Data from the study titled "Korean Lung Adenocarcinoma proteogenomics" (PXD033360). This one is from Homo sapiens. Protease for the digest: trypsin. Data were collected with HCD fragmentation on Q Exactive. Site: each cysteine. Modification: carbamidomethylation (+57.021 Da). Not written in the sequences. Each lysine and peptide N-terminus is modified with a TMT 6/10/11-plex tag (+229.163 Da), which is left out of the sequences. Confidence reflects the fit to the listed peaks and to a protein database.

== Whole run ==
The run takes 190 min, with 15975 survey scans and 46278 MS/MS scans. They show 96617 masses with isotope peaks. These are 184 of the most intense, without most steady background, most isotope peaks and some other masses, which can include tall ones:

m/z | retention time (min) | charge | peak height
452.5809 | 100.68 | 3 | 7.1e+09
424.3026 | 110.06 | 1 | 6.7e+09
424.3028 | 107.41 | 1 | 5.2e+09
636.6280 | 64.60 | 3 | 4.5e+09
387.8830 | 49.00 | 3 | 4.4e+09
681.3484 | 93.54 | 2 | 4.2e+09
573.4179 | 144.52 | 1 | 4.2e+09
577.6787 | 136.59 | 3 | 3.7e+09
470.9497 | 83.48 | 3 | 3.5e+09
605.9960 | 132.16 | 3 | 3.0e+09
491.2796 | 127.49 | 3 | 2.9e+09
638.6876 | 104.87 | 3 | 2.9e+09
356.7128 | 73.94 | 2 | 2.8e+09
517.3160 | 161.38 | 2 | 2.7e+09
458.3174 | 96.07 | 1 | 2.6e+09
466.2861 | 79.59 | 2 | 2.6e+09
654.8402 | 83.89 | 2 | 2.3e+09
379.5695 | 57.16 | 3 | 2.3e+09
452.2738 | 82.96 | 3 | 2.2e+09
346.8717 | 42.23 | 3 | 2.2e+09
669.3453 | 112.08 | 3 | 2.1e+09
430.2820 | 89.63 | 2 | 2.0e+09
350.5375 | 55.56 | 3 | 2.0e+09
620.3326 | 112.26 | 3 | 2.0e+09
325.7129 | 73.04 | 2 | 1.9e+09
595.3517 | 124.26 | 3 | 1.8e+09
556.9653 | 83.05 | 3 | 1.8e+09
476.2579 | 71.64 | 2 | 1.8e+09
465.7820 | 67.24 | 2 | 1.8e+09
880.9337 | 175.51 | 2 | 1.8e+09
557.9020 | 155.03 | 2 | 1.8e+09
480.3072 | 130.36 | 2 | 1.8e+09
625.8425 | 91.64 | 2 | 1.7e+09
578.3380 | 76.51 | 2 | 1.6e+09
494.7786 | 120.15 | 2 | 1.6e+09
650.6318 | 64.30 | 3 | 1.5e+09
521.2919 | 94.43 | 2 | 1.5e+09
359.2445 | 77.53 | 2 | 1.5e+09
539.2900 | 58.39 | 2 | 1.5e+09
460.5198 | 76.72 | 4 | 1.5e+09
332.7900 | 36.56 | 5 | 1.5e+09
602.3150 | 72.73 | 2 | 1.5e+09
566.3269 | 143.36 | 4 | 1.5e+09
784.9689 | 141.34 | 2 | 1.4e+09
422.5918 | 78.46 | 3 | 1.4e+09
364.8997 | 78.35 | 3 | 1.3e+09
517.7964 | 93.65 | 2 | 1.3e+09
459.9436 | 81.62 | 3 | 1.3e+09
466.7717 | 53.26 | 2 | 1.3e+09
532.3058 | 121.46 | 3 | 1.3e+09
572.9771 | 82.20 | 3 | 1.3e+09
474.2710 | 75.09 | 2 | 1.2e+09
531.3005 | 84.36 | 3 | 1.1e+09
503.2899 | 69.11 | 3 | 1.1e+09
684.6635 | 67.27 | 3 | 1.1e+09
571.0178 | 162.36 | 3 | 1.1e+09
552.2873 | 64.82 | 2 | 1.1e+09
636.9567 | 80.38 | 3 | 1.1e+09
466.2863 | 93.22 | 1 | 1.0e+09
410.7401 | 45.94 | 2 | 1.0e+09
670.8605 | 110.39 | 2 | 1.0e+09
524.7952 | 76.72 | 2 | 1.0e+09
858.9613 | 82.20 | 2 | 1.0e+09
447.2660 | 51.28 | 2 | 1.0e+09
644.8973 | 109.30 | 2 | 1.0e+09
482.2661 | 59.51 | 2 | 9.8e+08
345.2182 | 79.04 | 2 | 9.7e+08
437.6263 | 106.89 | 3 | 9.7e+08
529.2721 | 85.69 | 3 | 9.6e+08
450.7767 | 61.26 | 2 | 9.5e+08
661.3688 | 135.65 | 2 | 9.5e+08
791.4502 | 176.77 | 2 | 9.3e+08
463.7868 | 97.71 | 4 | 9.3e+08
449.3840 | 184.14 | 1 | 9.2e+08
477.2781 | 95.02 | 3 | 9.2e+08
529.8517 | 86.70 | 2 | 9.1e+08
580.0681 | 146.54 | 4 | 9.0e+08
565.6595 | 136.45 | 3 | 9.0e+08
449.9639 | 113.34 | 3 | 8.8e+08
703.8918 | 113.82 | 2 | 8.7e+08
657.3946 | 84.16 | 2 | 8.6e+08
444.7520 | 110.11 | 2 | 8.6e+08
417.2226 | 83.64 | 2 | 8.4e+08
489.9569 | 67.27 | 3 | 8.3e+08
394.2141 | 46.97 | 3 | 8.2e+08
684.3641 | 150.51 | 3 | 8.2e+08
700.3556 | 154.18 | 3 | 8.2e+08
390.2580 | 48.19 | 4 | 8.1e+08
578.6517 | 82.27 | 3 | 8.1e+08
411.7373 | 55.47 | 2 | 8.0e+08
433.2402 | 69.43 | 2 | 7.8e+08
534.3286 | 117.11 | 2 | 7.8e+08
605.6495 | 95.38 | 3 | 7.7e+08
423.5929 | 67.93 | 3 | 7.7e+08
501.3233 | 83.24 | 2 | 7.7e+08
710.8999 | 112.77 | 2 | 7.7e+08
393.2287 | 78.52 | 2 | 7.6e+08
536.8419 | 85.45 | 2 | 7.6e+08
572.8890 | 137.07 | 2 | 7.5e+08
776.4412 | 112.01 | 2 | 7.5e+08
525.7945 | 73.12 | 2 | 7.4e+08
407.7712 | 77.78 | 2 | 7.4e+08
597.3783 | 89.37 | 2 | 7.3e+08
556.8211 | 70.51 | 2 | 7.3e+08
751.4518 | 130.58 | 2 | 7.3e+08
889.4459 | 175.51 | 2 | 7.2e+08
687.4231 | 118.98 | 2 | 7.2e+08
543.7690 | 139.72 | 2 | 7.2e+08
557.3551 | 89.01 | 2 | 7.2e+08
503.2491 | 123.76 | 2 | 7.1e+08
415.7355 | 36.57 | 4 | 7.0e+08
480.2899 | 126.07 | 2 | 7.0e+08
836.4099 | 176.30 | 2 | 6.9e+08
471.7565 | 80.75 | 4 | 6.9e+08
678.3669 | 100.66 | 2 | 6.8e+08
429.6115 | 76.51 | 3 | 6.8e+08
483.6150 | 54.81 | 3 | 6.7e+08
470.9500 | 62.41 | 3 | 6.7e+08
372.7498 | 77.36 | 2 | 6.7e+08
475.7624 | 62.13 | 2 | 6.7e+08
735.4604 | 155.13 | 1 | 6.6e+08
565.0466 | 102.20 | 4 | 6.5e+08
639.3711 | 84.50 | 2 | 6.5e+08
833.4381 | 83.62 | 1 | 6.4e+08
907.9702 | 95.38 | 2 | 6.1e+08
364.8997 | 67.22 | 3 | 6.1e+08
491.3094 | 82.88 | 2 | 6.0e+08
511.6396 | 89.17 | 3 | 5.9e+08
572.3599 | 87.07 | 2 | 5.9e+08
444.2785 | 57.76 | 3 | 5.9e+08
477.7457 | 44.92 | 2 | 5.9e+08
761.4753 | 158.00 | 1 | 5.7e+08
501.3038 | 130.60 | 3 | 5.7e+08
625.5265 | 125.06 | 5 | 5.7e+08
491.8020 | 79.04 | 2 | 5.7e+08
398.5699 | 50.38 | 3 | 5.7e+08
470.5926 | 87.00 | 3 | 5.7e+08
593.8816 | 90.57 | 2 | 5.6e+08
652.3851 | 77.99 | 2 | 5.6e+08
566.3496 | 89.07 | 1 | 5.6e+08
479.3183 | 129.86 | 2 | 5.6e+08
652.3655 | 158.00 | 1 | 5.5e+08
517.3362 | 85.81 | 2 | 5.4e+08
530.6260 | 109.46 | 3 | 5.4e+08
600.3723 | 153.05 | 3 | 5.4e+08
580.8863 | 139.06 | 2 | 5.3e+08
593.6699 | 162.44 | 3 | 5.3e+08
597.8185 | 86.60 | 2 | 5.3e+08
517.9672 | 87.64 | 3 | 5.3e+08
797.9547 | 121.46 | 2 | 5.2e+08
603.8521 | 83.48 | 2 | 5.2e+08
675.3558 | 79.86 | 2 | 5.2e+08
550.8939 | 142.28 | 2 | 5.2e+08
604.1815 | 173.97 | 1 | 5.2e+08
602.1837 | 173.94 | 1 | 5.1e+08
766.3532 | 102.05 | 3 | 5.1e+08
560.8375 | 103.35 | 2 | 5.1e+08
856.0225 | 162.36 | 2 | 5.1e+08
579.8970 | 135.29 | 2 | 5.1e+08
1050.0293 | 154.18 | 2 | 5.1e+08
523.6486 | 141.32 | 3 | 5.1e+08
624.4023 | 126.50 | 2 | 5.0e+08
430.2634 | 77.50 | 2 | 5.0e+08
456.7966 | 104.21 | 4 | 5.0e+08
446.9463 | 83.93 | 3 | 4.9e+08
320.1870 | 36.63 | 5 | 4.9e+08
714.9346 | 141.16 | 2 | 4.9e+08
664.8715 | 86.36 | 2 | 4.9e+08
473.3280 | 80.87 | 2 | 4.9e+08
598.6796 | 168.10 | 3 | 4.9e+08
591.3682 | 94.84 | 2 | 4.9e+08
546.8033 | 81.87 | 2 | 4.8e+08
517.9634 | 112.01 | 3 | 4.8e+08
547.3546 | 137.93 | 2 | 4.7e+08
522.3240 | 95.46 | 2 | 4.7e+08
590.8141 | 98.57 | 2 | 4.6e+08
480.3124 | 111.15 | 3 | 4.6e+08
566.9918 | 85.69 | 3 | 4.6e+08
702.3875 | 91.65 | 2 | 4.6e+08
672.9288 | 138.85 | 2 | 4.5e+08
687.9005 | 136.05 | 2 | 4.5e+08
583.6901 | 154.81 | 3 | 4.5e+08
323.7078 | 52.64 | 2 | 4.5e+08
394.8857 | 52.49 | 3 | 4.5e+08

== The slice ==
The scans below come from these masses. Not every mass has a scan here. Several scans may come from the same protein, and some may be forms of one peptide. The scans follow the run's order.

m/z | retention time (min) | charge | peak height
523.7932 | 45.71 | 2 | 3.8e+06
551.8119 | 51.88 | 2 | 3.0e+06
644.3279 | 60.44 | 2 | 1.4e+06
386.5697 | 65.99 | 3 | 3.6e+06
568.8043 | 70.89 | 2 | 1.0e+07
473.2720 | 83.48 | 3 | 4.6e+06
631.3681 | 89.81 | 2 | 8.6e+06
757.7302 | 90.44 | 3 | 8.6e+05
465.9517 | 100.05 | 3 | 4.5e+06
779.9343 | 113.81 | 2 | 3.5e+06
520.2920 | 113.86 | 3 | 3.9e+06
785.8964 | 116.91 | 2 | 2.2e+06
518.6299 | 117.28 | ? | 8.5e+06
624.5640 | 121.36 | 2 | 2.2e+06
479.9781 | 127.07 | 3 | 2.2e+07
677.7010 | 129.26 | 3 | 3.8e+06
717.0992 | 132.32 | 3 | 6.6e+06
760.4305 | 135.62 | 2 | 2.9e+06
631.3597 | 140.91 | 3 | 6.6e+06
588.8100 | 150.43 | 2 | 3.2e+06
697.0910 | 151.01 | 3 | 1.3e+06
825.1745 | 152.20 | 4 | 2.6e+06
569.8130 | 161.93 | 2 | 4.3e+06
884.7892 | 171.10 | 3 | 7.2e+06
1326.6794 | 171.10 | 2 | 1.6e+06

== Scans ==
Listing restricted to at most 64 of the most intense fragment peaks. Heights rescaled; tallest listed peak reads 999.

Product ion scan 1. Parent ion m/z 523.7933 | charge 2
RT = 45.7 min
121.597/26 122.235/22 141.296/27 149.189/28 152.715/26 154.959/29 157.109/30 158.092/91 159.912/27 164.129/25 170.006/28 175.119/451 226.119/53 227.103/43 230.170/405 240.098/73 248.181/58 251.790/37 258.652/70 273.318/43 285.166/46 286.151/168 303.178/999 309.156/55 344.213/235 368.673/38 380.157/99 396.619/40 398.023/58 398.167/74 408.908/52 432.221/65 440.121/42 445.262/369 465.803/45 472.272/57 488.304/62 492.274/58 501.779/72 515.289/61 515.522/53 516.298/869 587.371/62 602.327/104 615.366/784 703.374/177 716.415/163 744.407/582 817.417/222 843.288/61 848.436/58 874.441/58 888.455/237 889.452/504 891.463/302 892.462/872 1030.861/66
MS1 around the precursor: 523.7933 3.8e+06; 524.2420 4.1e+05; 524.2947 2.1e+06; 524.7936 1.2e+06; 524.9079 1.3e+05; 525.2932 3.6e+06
Peak assignments: 175.12: y1 | 303.18: y2 | 432.22: y3 | 602.33: y5 | 703.37: y6 | 344.21: b1 | 445.26: b2 | 516.30: b3 | 615.37: b4 | 744.41: b5 | 157.11: y1-H2O | 158.09: y1-NH3 | 285.17: y2-H2O | 286.15: y2-NH3 | 488.30: a3 | 587.37: a4 | 716.42: a5 | 230.17: whole tag
Proposed peptide: NTAVEQR
Match probability: 0.99
From: Supervillin (SVIL, O95425)

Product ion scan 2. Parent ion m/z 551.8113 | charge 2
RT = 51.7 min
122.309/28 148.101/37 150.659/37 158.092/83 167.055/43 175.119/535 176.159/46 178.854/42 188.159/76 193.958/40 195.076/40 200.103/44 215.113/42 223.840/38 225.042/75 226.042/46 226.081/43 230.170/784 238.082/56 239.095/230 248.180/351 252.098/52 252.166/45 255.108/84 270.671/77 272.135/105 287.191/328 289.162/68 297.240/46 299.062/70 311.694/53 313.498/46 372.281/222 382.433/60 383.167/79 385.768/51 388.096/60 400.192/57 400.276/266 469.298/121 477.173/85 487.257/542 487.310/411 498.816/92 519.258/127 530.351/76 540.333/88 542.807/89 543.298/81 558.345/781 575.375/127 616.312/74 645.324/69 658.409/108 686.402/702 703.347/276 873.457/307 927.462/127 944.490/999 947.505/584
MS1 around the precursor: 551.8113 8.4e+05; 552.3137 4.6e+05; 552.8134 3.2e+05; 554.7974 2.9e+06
Peak assignments: 175.12: y1 | 289.16: y2 | 616.31: y5 | 703.35: y6 | 287.19: b1 | 400.28: b2 | 487.31: b3 | 558.35: b4 | 686.40: b5 | 158.09: y1-NH3 | 272.14: y2-NH3 | 400.19: y3-NH3 | 469.30: b3-H2O | 540.33: b4-H2O | 372.28: a2 | 530.35: a4 | 658.41: a5 | 542.81: parent-H2O²⁺ | 543.30: parent-NH3²⁺ | 200.10: int(AQ) | 230.17: whole tag
Proposed peptide: GISAQQNR
Match probability: 0.99
From: Clathrin heavy chain 1 (CLTC, Q00610) (or a close relative)

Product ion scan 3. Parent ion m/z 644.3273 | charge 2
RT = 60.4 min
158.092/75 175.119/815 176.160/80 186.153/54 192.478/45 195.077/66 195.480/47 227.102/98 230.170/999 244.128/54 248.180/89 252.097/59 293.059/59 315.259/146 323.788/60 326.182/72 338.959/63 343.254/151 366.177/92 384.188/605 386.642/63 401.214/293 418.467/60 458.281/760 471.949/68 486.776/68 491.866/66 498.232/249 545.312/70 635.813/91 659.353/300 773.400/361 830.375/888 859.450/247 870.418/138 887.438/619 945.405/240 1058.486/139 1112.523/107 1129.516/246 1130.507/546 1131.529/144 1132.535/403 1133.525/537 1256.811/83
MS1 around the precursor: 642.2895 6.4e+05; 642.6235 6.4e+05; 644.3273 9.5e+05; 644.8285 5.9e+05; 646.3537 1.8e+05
Peak assignments: 175.12: y1 | 401.21: y3 | 830.38: y7 | 945.41: y8 | 343.25: b1 | 458.28: b2 | 545.31: b3 | 659.35: b4 | 773.40: b5 | 887.44: b6 | 158.09: y1-NH3 | 384.19: y3-NH3 | 498.23: y4-NH3 | 870.42: b6-NH3 | 315.26: a1 | 859.45: a6 | 635.81: parent-NH3²⁺ | 227.10: int(PE) | 230.17: whole tag
Proposed peptide: IDSNNNPER
Match probability: 0.99
From: Clathrin heavy chain 1 (CLTC, Q00610)

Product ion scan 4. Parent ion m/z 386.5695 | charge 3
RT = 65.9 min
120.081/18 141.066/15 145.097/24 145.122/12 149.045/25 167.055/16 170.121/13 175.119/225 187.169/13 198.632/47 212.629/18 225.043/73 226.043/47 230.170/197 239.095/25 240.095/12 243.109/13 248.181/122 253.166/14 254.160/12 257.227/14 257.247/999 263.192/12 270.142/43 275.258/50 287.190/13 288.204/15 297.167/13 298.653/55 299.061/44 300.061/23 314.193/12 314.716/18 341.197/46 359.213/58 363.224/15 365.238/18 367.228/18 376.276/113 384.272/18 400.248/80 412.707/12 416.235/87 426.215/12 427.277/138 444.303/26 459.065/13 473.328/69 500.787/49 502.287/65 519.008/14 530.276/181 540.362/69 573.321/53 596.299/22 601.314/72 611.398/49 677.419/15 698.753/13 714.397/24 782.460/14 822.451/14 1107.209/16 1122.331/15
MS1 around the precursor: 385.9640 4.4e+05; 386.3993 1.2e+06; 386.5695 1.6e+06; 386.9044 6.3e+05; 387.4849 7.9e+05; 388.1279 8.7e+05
Peak assignments: 175.12: y1 | 288.20: y2 | 444.30: y3 | 314.72: y5²⁺ | 400.25: y7²⁺ | 359.21: b1 | 530.28: b3 | 601.31: b4 | 714.40: b5 | 427.28: y3-NH3 | 540.36: y4-NH3 | 611.40: y5-NH3 | 782.46: y7-NH3 | 502.29: a3 | 573.32: a4 | 243.11: int(NGA) | 230.17: whole tag
Proposed peptide: ENGALRLR
Match probability: 0.98
From: Kinesin-like protein KIF21B (KIF21B, O75037)

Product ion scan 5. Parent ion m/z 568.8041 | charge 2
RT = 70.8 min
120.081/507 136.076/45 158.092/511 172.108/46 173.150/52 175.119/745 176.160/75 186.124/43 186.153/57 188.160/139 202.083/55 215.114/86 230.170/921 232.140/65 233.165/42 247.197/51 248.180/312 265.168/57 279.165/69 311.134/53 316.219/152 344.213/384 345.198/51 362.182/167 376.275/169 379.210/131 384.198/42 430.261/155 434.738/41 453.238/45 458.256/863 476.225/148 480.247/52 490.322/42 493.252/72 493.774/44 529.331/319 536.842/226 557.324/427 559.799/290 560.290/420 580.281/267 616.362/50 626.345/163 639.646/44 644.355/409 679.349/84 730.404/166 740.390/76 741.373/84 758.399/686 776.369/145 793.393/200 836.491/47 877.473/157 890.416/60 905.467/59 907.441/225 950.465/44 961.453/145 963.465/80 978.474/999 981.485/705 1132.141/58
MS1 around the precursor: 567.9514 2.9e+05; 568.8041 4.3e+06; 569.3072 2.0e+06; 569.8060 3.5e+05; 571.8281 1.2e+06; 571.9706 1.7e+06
Peak assignments: 175.12: y1 | 232.14: y2 | 379.21: y3 | 493.25: y4 | 580.28: y5 | 679.35: y6 | 793.39: y7 | 344.21: b1 | 458.26: b2 | 557.32: b3 | 644.36: b4 | 758.40: b5 | 905.47: b6 | 158.09: y1-NH3 | 215.11: y2-NH3 | 362.18: y3-NH3 | 476.23: y4-NH3 | 776.37: y7-NH3 | 626.35: b4-H2O | 740.39: b5-H2O | 741.37: b5-NH3 | 316.22: a1 | 430.26: a2 | 529.33: a3 | 616.36: a4 | 730.40: a5 | 877.47: a6 | 559.80: parent-H2O²⁺ | 560.29: parent-NH3²⁺ | 202.08: int(SN) | 120.08: imm F | 230.17: whole tag
Proposed peptide: NNVSNFGR
Match probability: 0.99
From: Clathrin heavy chain 1 (CLTC, Q00610)

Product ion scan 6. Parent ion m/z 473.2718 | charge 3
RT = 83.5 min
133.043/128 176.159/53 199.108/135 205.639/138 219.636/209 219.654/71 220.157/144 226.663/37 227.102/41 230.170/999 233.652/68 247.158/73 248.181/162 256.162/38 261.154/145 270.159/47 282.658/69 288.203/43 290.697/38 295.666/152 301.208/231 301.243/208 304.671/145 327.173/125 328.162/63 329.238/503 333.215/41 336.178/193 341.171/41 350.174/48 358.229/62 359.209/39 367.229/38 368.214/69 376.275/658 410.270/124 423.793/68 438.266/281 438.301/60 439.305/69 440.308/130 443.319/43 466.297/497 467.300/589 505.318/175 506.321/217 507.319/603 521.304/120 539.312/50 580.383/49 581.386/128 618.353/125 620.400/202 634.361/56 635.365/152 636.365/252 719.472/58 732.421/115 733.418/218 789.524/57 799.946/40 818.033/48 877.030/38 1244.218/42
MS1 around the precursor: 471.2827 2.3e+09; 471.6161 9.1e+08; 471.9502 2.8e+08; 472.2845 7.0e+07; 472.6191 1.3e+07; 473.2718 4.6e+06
Peak assignments: 376.28: y1 | 507.32: y2 | 620.40: y3 | 719.47: y4 | 301.21: b1 | 438.27: b2 | 219.64: b2²⁺ | 539.31: b3 | 270.16: b3²⁺ | 350.17: b4²⁺ | 521.30: b3-H2O | 261.15: b3-H2O²⁺ | 341.17: b4-H2O²⁺ | 410.27: a2 | 133.04: imm C(cam) | 230.17: whole tag
Proposed peptide: AHTCVLMK
Match probability: 0.99
From: E3 ubiquitin-protein ligase MYCBP2 (MYCBP2, O75592)

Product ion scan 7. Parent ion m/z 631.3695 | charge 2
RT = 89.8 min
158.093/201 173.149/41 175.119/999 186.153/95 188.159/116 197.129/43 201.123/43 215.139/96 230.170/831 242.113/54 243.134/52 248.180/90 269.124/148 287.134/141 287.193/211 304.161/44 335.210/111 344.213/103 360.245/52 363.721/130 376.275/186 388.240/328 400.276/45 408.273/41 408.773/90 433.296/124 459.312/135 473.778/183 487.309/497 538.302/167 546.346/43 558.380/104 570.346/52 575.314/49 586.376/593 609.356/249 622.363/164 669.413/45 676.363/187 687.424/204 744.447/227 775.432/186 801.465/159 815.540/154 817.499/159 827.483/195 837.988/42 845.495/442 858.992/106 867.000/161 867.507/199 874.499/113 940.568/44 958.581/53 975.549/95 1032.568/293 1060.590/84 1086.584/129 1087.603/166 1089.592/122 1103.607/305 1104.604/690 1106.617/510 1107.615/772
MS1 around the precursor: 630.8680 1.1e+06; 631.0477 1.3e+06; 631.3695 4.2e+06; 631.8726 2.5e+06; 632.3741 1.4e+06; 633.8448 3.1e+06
Peak assignments: 175.12: y1 | 304.16: y2 | 575.31: y5 | 676.36: y6 | 775.43: y7 | 874.50: y8 | 975.55: y9 | 287.19: b1 | 388.24: b2 | 487.31: b3 | 586.38: b4 | 687.42: b5 | 744.45: b6 | 845.50: b7 | 958.58: b8 | 158.09: y1-NH3 | 287.13: y2-NH3 | 669.41: b5-H2O | 827.48: b7-H2O | 940.57: b8-H2O | 360.25: a2 | 459.31: a3 | 558.38: a4 | 817.50: a7 | 622.36: parent-H2O²⁺ | 197.13: int(TL-H2O) | 201.12: int(TV) | 215.14: int(TL) | 243.13: int(LE) | 230.17: whole tag
Proposed peptide: GTVVTGTLER
Match probability: 0.99
From: Elongation factor Tu, mitochondrial (TUFM, P49411)

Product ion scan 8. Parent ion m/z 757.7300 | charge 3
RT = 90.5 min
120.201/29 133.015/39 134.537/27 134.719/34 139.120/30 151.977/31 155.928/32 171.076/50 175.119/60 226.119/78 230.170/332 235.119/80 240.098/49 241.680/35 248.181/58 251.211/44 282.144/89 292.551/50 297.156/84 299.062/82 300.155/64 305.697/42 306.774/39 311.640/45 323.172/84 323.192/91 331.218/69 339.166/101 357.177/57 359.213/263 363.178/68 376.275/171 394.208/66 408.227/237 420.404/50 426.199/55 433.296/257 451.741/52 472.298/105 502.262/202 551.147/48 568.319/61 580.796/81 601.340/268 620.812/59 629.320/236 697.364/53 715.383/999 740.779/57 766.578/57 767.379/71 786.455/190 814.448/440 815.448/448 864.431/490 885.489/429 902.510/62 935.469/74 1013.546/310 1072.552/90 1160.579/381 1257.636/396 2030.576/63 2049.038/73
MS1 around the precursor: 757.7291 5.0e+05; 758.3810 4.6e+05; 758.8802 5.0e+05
Peak assignments: 175.12: y1 | 502.26: y4 | 767.38: y6 | 864.43: y7 | 935.47: y8 | 1160.58: y10 | 580.80: y10²⁺ | 1257.64: y11 | 629.32: y11²⁺ | 359.21: b1 | 472.30: b2 | 601.34: b3 | 715.38: b4 | 814.45: b5 | 885.49: b6 | 1013.55: b7 | 620.81: y11-NH3²⁺ | 331.22: a1 | 786.46: a5 | 226.12: int(QP) | 235.12: int(PH) | 297.16: int(AQP) | 323.17: int(QPP) | 339.17: int(LEN-H2O) | 357.18: int(LEN) | 363.18: int(PHQ) | 394.21: int(AQPP) | 230.17: whole tag | 815.45: b5 M+1
Proposed peptide: ELENVAQPPQAPHQPTER via the M+1 peak
Match probability: 0.99
From: Supervillin (SVIL, O95425)

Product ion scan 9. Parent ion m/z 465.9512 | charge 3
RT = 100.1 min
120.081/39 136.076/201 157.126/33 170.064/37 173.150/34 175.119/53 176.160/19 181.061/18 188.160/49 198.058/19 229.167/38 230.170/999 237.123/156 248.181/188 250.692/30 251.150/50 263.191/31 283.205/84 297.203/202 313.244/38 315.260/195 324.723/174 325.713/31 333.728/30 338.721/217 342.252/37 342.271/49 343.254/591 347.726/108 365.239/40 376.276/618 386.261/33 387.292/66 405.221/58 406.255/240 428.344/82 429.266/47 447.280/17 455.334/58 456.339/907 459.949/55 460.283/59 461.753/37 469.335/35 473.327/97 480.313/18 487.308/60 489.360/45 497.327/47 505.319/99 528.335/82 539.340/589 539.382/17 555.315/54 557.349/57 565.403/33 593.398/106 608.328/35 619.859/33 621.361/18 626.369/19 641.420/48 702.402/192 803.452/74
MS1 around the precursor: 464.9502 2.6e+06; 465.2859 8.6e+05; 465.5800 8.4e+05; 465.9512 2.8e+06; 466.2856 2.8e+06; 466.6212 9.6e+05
Peak assignments: 376.28: y1 | 539.34: y2 | 702.40: y3 | 803.45: y4 | 343.25: b1 | 456.34: b2 | 593.40: b3 | 297.20: b3²⁺ | 347.73: b4²⁺ | 461.75: y5-H2O²⁺ | 338.72: b4-H2O²⁺ | 315.26: a1 | 428.34: a2 | 565.40: a3 | 459.95: parent-H2O³⁺ | 251.15: int(LH) | 136.08: imm Y | 230.17: whole tag | 460.28: parent-H2O³⁺ M+1
Proposed peptide: ILHTYYK
Match probability: 0.99
From: Eukaryotic translation initiation factor 3 subunit C-like protein (EIF3CL, B5ME19) (or a close relative)

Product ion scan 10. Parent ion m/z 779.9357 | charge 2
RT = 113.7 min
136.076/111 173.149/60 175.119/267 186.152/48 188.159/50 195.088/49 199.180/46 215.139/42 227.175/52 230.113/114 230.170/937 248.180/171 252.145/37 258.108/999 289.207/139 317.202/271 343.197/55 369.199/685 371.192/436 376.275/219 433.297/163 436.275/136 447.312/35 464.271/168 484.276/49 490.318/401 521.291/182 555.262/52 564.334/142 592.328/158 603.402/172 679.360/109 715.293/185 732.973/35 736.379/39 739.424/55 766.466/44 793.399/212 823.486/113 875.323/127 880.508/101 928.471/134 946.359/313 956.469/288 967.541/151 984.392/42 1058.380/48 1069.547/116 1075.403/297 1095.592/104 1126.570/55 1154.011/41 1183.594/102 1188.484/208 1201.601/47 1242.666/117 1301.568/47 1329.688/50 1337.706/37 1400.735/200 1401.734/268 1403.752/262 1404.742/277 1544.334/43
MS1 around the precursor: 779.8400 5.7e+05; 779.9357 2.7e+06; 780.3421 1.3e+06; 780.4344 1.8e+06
Peak assignments: 376.28: y1 | 433.30: y2 | 490.32: y3 | 603.40: y4 | 766.47: y5 | 823.49: y6 | 880.51: y7 | 967.54: y8 | 484.28: y8²⁺ | 1095.59: y10 | 1242.67: y11 | 317.20: b1 | 464.27: b2 | 521.29: b3 | 592.33: b4 | 679.36: b5 | 736.38: b6 | 793.40: b7 | 956.47: b8 | 1069.55: b9 | 1126.57: b10 | 1183.59: b11 | 289.21: a1 | 436.28: a2 | 564.33: a4 | 928.47: a8 | 136.08: imm Y | 230.17: whole tag
Proposed peptide: SFGASGGYIGGK
Match probability: 0.99
From: Serine palmitoyltransferase 2 (SPTLC2, O15270)

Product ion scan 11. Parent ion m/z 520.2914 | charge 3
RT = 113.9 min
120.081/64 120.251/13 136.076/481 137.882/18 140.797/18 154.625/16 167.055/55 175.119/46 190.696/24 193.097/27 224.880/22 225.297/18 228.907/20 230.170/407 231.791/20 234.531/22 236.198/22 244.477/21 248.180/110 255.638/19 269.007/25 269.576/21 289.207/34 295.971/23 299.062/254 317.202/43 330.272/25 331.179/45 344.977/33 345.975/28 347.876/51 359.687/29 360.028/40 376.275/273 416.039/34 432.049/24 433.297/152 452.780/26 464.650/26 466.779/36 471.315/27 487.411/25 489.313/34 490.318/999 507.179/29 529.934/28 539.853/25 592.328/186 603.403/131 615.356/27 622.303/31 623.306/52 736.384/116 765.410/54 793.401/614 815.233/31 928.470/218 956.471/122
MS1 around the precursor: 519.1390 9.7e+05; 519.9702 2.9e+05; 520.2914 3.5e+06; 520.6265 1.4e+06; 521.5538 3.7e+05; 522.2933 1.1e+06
Same neutral mass as scan 10, at another charge and at about the same time. Shared peaks include scan 10's b4, b6, b7, b8, y1, y2, y3 and y4.
Peak assignments: 376.28: y1 | 433.30: y2 | 490.32: y3 | 603.40: y4 | 317.20: b1 | 592.33: b4 | 736.38: b6 | 793.40: b7 | 956.47: b8 | 289.21: a1 | 765.41: a7 | 928.47: a8 | 120.08: imm F | 136.08: imm Y | 230.17: whole tag
Proposed peptide: SFGASGGYIGGK
Match probability: 0.99
From: Serine palmitoyltransferase 2 (SPTLC2, O15270)

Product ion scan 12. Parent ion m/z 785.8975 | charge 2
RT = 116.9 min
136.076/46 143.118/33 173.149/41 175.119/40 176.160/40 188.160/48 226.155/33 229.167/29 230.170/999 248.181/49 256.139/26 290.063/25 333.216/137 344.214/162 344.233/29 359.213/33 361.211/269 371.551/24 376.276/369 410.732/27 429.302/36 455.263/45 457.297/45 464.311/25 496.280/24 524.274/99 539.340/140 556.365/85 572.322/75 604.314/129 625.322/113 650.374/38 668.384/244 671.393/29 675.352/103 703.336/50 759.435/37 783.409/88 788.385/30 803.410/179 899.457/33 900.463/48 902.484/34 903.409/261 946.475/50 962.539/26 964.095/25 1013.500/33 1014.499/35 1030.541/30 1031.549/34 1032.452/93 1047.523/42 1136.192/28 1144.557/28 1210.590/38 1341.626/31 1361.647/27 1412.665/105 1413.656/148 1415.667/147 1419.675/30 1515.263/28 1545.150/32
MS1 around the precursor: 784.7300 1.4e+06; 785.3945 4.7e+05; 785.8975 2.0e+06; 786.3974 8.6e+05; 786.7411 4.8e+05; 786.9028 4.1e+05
Peak assignments: 376.28: y1 | 539.34: y2 | 668.38: y3 | 783.41: y4 | 946.48: y5 | 1047.52: y6 | 1210.59: y7 | 361.21: b1 | 524.27: b2 | 625.32: b3 | 788.39: b4 | 903.41: b5 | 1032.45: b6 | 650.37: y3-H2O | 333.22: a1 | 496.28: a2 | 136.08: imm Y | 230.17: whole tag
Proposed peptide: MYTYDEYK
Match probability: 0.99
From: Collagen alpha-1(VIII) chain (COL8A1, P27658)

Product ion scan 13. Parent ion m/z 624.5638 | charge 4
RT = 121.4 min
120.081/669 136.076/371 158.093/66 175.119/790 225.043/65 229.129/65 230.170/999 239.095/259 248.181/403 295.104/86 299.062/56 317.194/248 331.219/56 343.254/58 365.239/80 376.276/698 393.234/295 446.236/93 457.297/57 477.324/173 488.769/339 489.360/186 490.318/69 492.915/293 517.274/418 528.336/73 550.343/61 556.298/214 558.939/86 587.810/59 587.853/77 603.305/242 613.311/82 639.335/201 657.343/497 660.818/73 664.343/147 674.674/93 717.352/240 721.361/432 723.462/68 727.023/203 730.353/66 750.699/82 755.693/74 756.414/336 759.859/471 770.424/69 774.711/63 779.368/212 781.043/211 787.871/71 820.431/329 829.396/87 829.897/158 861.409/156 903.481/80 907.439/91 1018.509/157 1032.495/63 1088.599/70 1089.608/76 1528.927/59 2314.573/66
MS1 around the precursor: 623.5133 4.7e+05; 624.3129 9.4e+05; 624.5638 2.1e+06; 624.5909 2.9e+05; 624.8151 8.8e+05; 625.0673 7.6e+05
Peak assignments: no ion series assigned
Proposed peptide: unassigned

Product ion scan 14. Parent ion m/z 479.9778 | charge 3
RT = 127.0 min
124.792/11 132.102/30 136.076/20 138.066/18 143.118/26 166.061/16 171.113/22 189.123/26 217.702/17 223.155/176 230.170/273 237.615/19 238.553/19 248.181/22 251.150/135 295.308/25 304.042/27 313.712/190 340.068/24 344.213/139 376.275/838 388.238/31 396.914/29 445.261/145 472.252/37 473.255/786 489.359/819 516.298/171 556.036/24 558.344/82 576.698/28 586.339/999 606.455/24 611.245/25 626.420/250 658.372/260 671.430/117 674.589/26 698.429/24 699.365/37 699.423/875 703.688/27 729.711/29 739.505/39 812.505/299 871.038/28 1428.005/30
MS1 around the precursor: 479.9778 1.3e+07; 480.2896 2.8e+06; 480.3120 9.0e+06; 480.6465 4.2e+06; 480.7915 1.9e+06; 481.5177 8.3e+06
Peak assignments: 376.28: y1 | 489.36: y2 | 626.42: y3 | 313.71: y3²⁺ | 739.51: y4 | 344.21: b1 | 473.26: b2 | 586.34: b3 | 699.42: b4 | 812.51: b5 | 445.26: a2 | 558.34: a3 | 671.43: a4 | 223.16: int(LH-CO) | 251.15: int(LH) | 230.17: whole tag
Proposed peptide: NELLLHLK
Match probability: 0.99
From: Ras association domain-containing protein 2 (RASSF2, P50749)

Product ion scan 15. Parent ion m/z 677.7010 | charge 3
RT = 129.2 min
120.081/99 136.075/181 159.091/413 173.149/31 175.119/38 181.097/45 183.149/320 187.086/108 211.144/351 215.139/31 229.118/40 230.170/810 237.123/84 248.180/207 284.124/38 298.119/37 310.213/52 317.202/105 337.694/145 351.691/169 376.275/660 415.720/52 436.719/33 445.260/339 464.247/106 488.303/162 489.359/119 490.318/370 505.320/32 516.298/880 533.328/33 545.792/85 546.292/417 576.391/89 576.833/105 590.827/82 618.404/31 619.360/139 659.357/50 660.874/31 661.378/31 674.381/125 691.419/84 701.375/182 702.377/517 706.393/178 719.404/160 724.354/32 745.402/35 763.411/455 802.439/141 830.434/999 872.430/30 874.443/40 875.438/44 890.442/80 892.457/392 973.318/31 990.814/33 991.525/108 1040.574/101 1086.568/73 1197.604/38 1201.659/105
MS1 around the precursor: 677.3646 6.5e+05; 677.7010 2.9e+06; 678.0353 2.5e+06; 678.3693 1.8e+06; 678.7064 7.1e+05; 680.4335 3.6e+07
Peak assignments: 376.28: y1 | 490.32: y2 | 619.36: y3 | 706.39: y4 | 763.41: y5 | 892.46: y6 | 991.53: y7 | 1201.66: y9 | 317.20: b1 | 445.26: b2 | 516.30: b3 | 702.38: b4 | 830.43: b5 | 1040.57: b7 | 745.40: y5-H2O | 874.44: y6-H2O | 875.44: y6-NH3 | 488.30: a3 | 674.38: a4 | 802.44: a5 | 183.15: int(PL-CO) | 211.14: int(PL) | 229.12: int(VE) | 310.21: int(PLV) | 159.09: imm W | 230.17: whole tag
Proposed peptide: SQAWQPLVEGSENK
Match probability: 0.99
From: Supervillin (SVIL, O95425)

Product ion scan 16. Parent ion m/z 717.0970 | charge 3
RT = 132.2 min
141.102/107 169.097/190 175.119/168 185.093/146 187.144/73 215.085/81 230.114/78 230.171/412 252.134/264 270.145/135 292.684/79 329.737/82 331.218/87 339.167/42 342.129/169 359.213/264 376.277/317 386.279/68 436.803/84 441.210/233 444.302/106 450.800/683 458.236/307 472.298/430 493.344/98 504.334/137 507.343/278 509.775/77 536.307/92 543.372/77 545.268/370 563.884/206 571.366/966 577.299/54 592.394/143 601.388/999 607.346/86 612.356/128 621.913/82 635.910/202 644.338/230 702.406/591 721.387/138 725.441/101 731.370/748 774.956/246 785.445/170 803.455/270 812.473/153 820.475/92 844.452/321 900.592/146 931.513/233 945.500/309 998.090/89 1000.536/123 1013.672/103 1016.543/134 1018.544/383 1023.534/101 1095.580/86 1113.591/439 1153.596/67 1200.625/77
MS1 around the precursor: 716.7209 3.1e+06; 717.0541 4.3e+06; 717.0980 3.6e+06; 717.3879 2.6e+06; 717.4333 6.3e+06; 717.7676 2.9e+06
Peak assignments: 376.28: y1 | 504.33: y2 | 601.39: y3 | 1023.53: y7 | 329.74: b2²⁺ | 386.28: b3²⁺ | 900.59: b4 | 450.80: b4²⁺ | 1013.67: b5 | 507.34: b5²⁺ | 563.88: b6²⁺ | 592.39: b7²⁺ | 635.91: b8²⁺ | 774.96: b10²⁺ | 292.68: y3-NH3²⁺ | 230.17: whole tag
Proposed peptide: AKIELLGSYDPQK
Match probability: 0.99
From: Low molecular weight phosphotyrosine protein phosphatase (ACP1, P24666)

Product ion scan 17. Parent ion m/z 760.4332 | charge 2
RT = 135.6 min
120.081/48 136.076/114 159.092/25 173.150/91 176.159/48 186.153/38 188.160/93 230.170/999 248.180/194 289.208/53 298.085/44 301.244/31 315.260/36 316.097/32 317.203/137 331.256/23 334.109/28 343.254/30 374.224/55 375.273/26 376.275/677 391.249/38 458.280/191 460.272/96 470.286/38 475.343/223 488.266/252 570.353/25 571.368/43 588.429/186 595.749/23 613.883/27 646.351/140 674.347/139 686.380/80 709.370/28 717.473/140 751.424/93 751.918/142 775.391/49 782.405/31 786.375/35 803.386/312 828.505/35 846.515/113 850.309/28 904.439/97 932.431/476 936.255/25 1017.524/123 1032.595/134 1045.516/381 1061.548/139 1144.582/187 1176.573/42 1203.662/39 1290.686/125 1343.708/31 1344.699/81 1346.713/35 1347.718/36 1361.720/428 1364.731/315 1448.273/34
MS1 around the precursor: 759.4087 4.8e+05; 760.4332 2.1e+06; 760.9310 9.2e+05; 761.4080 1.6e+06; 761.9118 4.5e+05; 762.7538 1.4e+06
Peak assignments: 376.28: y1 | 475.34: y2 | 588.43: y3 | 717.47: y4 | 846.52: y5 | 1032.60: y6 | 1203.66: y8 | 317.20: b1 | 374.22: b2 | 488.27: b3 | 674.35: b4 | 803.39: b5 | 932.43: b6 | 1045.52: b7 | 1144.58: b8 | 828.51: y5-H2O | 289.21: a1 | 460.27: a3 | 646.35: a4 | 775.39: a5 | 904.44: a6 | 1017.52: a7 | 751.42: parent-H2O²⁺ | 751.92: parent-NH3²⁺ | 159.09: imm W | 230.17: whole tag
Proposed peptide: SGNWEELVK
Match probability: 0.99
From: Clathrin heavy chain 1 (CLTC, Q00610)

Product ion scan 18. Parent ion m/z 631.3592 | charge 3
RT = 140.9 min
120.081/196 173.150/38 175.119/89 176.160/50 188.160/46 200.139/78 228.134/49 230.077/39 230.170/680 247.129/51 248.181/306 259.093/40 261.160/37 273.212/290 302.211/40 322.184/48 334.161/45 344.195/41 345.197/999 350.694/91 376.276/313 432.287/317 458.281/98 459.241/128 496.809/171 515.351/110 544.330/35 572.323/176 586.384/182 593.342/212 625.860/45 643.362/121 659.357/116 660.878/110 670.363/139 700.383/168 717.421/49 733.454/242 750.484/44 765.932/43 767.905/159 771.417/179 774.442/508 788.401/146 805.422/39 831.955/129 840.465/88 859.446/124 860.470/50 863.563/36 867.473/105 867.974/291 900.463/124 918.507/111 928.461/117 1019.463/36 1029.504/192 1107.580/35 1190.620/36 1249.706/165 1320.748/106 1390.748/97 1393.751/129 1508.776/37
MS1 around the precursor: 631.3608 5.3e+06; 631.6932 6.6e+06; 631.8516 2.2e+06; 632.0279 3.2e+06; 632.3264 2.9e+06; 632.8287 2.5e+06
Peak assignments: 376.28: y1 | 302.21: y3²⁺ | 750.48: y4 | 863.56: y5 | 432.29: y5²⁺ | 496.81: y6²⁺ | 1249.71: y9 | 1320.75: y10 | 660.88: y10²⁺ | 717.42: y11²⁺ | 774.44: y12²⁺ | 345.20: b1 | 459.24: b2 | 572.32: b3 | 643.36: b4 | 700.38: b5 | 771.42: b6 | 900.46: b7 | 1029.50: b8 | 515.35: y2-NH3 | 586.38: y3-NH3 | 733.45: y4-NH3 | 765.93: y12-NH3²⁺ | 544.33: a3 | 200.14: int(NL-CO) | 228.13: int(NL) | 259.09: int(EE) | 261.16: int(LF) | 120.08: imm F | 230.17: whole tag
Proposed peptide: N(+0.98)NLAGAEELFARK
Match probability: 0.99
From: Clathrin heavy chain 1 (CLTC, Q00610)

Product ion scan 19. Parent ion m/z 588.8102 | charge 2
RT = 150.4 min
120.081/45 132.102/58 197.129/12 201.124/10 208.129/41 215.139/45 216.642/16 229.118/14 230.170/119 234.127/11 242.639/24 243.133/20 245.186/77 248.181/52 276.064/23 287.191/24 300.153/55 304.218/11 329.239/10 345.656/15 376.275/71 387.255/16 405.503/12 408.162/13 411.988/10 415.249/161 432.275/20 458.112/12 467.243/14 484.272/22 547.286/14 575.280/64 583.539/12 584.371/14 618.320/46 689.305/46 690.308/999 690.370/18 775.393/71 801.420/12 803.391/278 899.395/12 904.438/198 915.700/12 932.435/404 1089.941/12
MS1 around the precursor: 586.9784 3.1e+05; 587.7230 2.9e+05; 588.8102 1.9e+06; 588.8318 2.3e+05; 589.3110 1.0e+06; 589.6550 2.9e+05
Peak assignments: 132.10: y1 | 245.19: y2 | 287.19: b1 | 415.25: b2 | 575.28: b3 | 690.31: b4 | 803.39: b5 | 932.44: b6 | 387.26: a2 | 547.29: a3 | 775.39: a5 | 904.44: a6 | 201.12: int(DL-CO) | 215.14: int(LE-CO) | 229.12: int(DL) | 243.13: int(LE) | 276.06: int(CD) | 230.17: whole tag
Proposed peptide: GQCDLELI
Match probability: 0.99
From: Clathrin heavy chain 1 (CLTC, Q00610) (or a close relative)

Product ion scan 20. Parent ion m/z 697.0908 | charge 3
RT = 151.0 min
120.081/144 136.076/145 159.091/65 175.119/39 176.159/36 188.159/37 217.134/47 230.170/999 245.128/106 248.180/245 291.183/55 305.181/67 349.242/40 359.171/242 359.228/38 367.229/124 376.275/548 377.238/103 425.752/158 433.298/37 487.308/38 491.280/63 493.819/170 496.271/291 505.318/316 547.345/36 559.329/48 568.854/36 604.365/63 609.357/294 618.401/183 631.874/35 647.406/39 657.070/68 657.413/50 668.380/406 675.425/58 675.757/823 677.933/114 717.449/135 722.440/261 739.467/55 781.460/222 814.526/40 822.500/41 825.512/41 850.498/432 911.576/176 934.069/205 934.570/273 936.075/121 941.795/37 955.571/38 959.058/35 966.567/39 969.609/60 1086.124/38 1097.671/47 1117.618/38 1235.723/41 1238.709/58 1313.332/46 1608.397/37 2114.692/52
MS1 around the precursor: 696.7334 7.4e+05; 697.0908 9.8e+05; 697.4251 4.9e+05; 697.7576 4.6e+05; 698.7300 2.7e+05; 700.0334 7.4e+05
Peak assignments: 376.28: y1 | 505.32: y2 | 618.40: y3 | 377.24: b1 | 491.28: b2 | 604.37: b3 | 717.45: b4 | 493.82: b6²⁺ | 487.31: y2-H2O | 814.53: y5-CH4SO | 911.58: y6-CH4SO | 969.61: b6-NH3 | 1097.67: b7-NH3 | 349.24: a1 | 675.76: parent-CH4SO³⁺ | 120.08: imm F | 230.17: whole tag
Proposed peptide: FNLILRQPM(+15.99)ILEK
Match probability: 0.99
From: Elongation factor Tu, mitochondrial (TUFM, P49411)

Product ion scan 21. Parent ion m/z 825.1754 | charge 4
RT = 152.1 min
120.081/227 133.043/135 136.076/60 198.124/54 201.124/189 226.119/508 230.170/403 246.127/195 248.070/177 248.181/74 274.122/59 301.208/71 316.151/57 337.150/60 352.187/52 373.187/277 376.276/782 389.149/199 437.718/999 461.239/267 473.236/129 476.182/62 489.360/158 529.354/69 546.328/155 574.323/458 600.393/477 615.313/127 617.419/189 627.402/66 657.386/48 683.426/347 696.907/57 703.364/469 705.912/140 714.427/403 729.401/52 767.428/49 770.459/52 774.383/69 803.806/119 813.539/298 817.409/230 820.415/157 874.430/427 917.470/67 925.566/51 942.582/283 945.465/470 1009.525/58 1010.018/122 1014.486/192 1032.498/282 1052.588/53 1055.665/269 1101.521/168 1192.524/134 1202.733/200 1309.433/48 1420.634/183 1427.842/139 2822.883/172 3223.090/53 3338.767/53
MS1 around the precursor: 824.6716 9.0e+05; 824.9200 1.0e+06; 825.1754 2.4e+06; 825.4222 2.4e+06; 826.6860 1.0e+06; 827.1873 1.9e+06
Peak assignments: 376.28: y1 | 489.36: y2 | 617.42: y3 | 301.21: b1 | 461.24: b2 | 574.32: b3 | 703.36: b4 | 817.41: b5 | 874.43: b6 | 945.47: b7 | 1032.50: b8 | 1192.52: b9 | 1420.63: b11 | 600.39: y3-NH3 | 813.54: y5-CH4SO | 942.58: y6-CH4SO | 1055.67: y7-CH4SO | 1202.73: y8-CH4SO | 1427.84: y10-CH4SO | 1014.49: b8-H2O | 546.33: a3 | 917.47: a7 | 198.12: int(PQ-CO) | 201.12: int(IS) | 226.12: int(PQ) | 246.13: int(CI-CO) | 248.07: int(SC) | 274.12: int(CI) | 316.15: int(DIS) | 373.19: int(PQF) | 389.15: int(CID) | 476.18: int(SCID) | 615.31: int(PQFLE) | 120.08: imm F | 133.04: imm C(cam) | 230.17: whole tag
Proposed peptide: ACIENGASCIDISGEPQFLELM(+15.99)QLK
Match probability: 0.90
From: Saccharopine dehydrogenase-like oxidoreductase (SCCPDH, Q8NBX0)

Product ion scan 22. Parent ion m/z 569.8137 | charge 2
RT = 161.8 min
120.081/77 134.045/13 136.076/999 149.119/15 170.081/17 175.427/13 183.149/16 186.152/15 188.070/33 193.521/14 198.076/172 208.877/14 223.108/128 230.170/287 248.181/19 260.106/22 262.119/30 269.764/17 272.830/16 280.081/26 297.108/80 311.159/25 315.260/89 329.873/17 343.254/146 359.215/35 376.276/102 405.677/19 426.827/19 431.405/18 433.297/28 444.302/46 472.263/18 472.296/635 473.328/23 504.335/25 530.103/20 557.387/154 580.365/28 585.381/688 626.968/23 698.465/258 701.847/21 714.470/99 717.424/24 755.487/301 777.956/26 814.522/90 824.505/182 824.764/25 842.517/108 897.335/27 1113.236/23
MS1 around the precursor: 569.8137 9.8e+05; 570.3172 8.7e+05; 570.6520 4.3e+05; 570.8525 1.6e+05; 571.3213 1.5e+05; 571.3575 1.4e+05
Peak assignments: 134.05: y1 | 297.11: y2 | 343.25: b1 | 472.30: b2 | 585.38: b3 | 698.47: b4 | 755.49: b5 | 842.52: b6 | 824.51: b6-H2O | 315.26: a1 | 444.30: a2 | 557.39: a3 | 814.52: a6 | 136.08: imm Y | 230.17: whole tag
Proposed peptide: IELLGSYD
Match probability: 0.99
From: Low molecular weight phosphotyrosine protein phosphatase (ACP1, P24666)

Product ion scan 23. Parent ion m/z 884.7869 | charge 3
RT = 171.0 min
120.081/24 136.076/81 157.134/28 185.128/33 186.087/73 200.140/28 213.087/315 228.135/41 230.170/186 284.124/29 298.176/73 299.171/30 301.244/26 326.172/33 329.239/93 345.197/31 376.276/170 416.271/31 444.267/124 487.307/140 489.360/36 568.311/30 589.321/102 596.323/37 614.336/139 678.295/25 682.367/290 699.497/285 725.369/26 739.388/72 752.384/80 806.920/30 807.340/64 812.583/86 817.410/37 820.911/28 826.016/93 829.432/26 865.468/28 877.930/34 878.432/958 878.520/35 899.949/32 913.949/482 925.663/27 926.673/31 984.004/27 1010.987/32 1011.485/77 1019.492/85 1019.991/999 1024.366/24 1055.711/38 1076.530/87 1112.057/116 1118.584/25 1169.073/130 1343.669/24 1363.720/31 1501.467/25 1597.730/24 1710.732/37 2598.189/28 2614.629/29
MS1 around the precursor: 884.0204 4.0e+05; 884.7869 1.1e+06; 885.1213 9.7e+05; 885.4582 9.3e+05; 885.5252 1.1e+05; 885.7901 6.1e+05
Peak assignments: 329.24: b1 | 589.32: b3 | 752.38: b4 | 865.47: b5 | 568.31: b7²⁺ | 1363.72: b9 | 682.37: b9²⁺ | 739.39: b10²⁺ | 820.91: b11²⁺ | 878.43: b12²⁺ | 913.95: b13²⁺ | 1019.99: b15²⁺ | 1076.53: b16²⁺ | 1112.06: b17²⁺ | 1169.07: b18²⁺ | 185.13: y2-H2O | 1118.58: b7-NH3 | 1010.99: b15-H2O²⁺ | 1011.49: b15-NH3²⁺ | 301.24: a1 | 186.09: int(AN) | 200.14: int(IN-CO) | 213.09: int(PD) | 228.14: int(IN) | 284.12: int(DAP) | 299.17: int(IAN) | 326.17: int(PDI) | 136.08: imm Y | 230.17: whole tag
Proposed peptide: VMEYINRLDNYDAPDIANIAI
Match probability: 0.99
From: Clathrin heavy chain 1 (CLTC, Q00610)

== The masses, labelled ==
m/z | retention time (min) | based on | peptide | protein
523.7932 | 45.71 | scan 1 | NTAVEQR | SVIL
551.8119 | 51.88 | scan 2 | GISAQQNR | CLTC (or a close relative)
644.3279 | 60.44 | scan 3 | IDSNNNPER | CLTC
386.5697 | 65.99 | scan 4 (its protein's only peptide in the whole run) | ENGALRLR | KIF21B (rests on one peptide)
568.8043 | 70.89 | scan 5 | NNVSNFGR | CLTC
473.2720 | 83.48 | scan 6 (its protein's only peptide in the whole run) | AHTCVLMK | MYCBP2 (rests on one peptide)
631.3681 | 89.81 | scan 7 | GTVVTGTLER | TUFM
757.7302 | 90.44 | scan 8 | ELENVAQPPQAPHQPTER via the M+1 peak | SVIL
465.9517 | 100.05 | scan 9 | ILHTYYK | EIF3CL (or a close relative)
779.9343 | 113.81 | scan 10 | SFGASGGYIGGK | SPTLC2
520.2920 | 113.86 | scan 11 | SFGASGGYIGGK | SPTLC2
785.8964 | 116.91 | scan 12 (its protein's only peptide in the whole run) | MYTYDEYK | COL8A1 (rests on one peptide)
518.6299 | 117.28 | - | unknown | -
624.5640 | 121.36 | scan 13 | unknown | -
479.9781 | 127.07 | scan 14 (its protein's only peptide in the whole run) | NELLLHLK | RASSF2 (rests on one peptide)
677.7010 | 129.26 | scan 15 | SQAWQPLVEGSENK | SVIL
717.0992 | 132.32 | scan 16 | AKIELLGSYDPQK | ACP1
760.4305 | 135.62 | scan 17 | SGNWEELVK | CLTC
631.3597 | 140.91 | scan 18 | N(+0.98)NLAGAEELFARK | CLTC
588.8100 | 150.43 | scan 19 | GQCDLELI | CLTC (or a close relative)
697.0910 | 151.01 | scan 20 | FNLILRQPM(+15.99)ILEK | TUFM
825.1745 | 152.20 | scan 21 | ACIENGASCIDISGEPQFLELM(+15.99)QLK | SCCPDH
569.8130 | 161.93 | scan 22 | IELLGSYD | ACP1
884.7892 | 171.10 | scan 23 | VMEYINRLDNYDAPDIANIAI | CLTC
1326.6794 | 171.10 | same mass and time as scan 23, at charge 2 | VMEYINRLDNYDAPDIANIAI | CLTC

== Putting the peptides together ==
- Scans 1, 8 and 15: 3 peptides of Supervillin (SVIL, O95425). These scans cover residues 492-509, 720-726 and 928-941 of its 2214 residues.
- Scans 2, 3, 5, 17, 18, 19 and 23: 7 peptides of Clathrin heavy chain 1 (CLTC, Q00610). These scans cover residues 169-176, 355-367, 884-892, 924-931, 1040-1060, 1147-1155 and 1219-1226 of its 1675 residues. 2 of the peptides could also come from a close relative.
- Scans 7 and 20: 2 peptides of Elongation factor Tu, mitochondrial (TUFM, P49411). These scans cover residues 275-284 and 409-421 of its 455 residues.
- Scans 16 and 22: 2 peptides of Low molecular weight phosphotyrosine protein phosphatase (ACP1, P24666). These scans cover residues 112-124 of its 158 residues.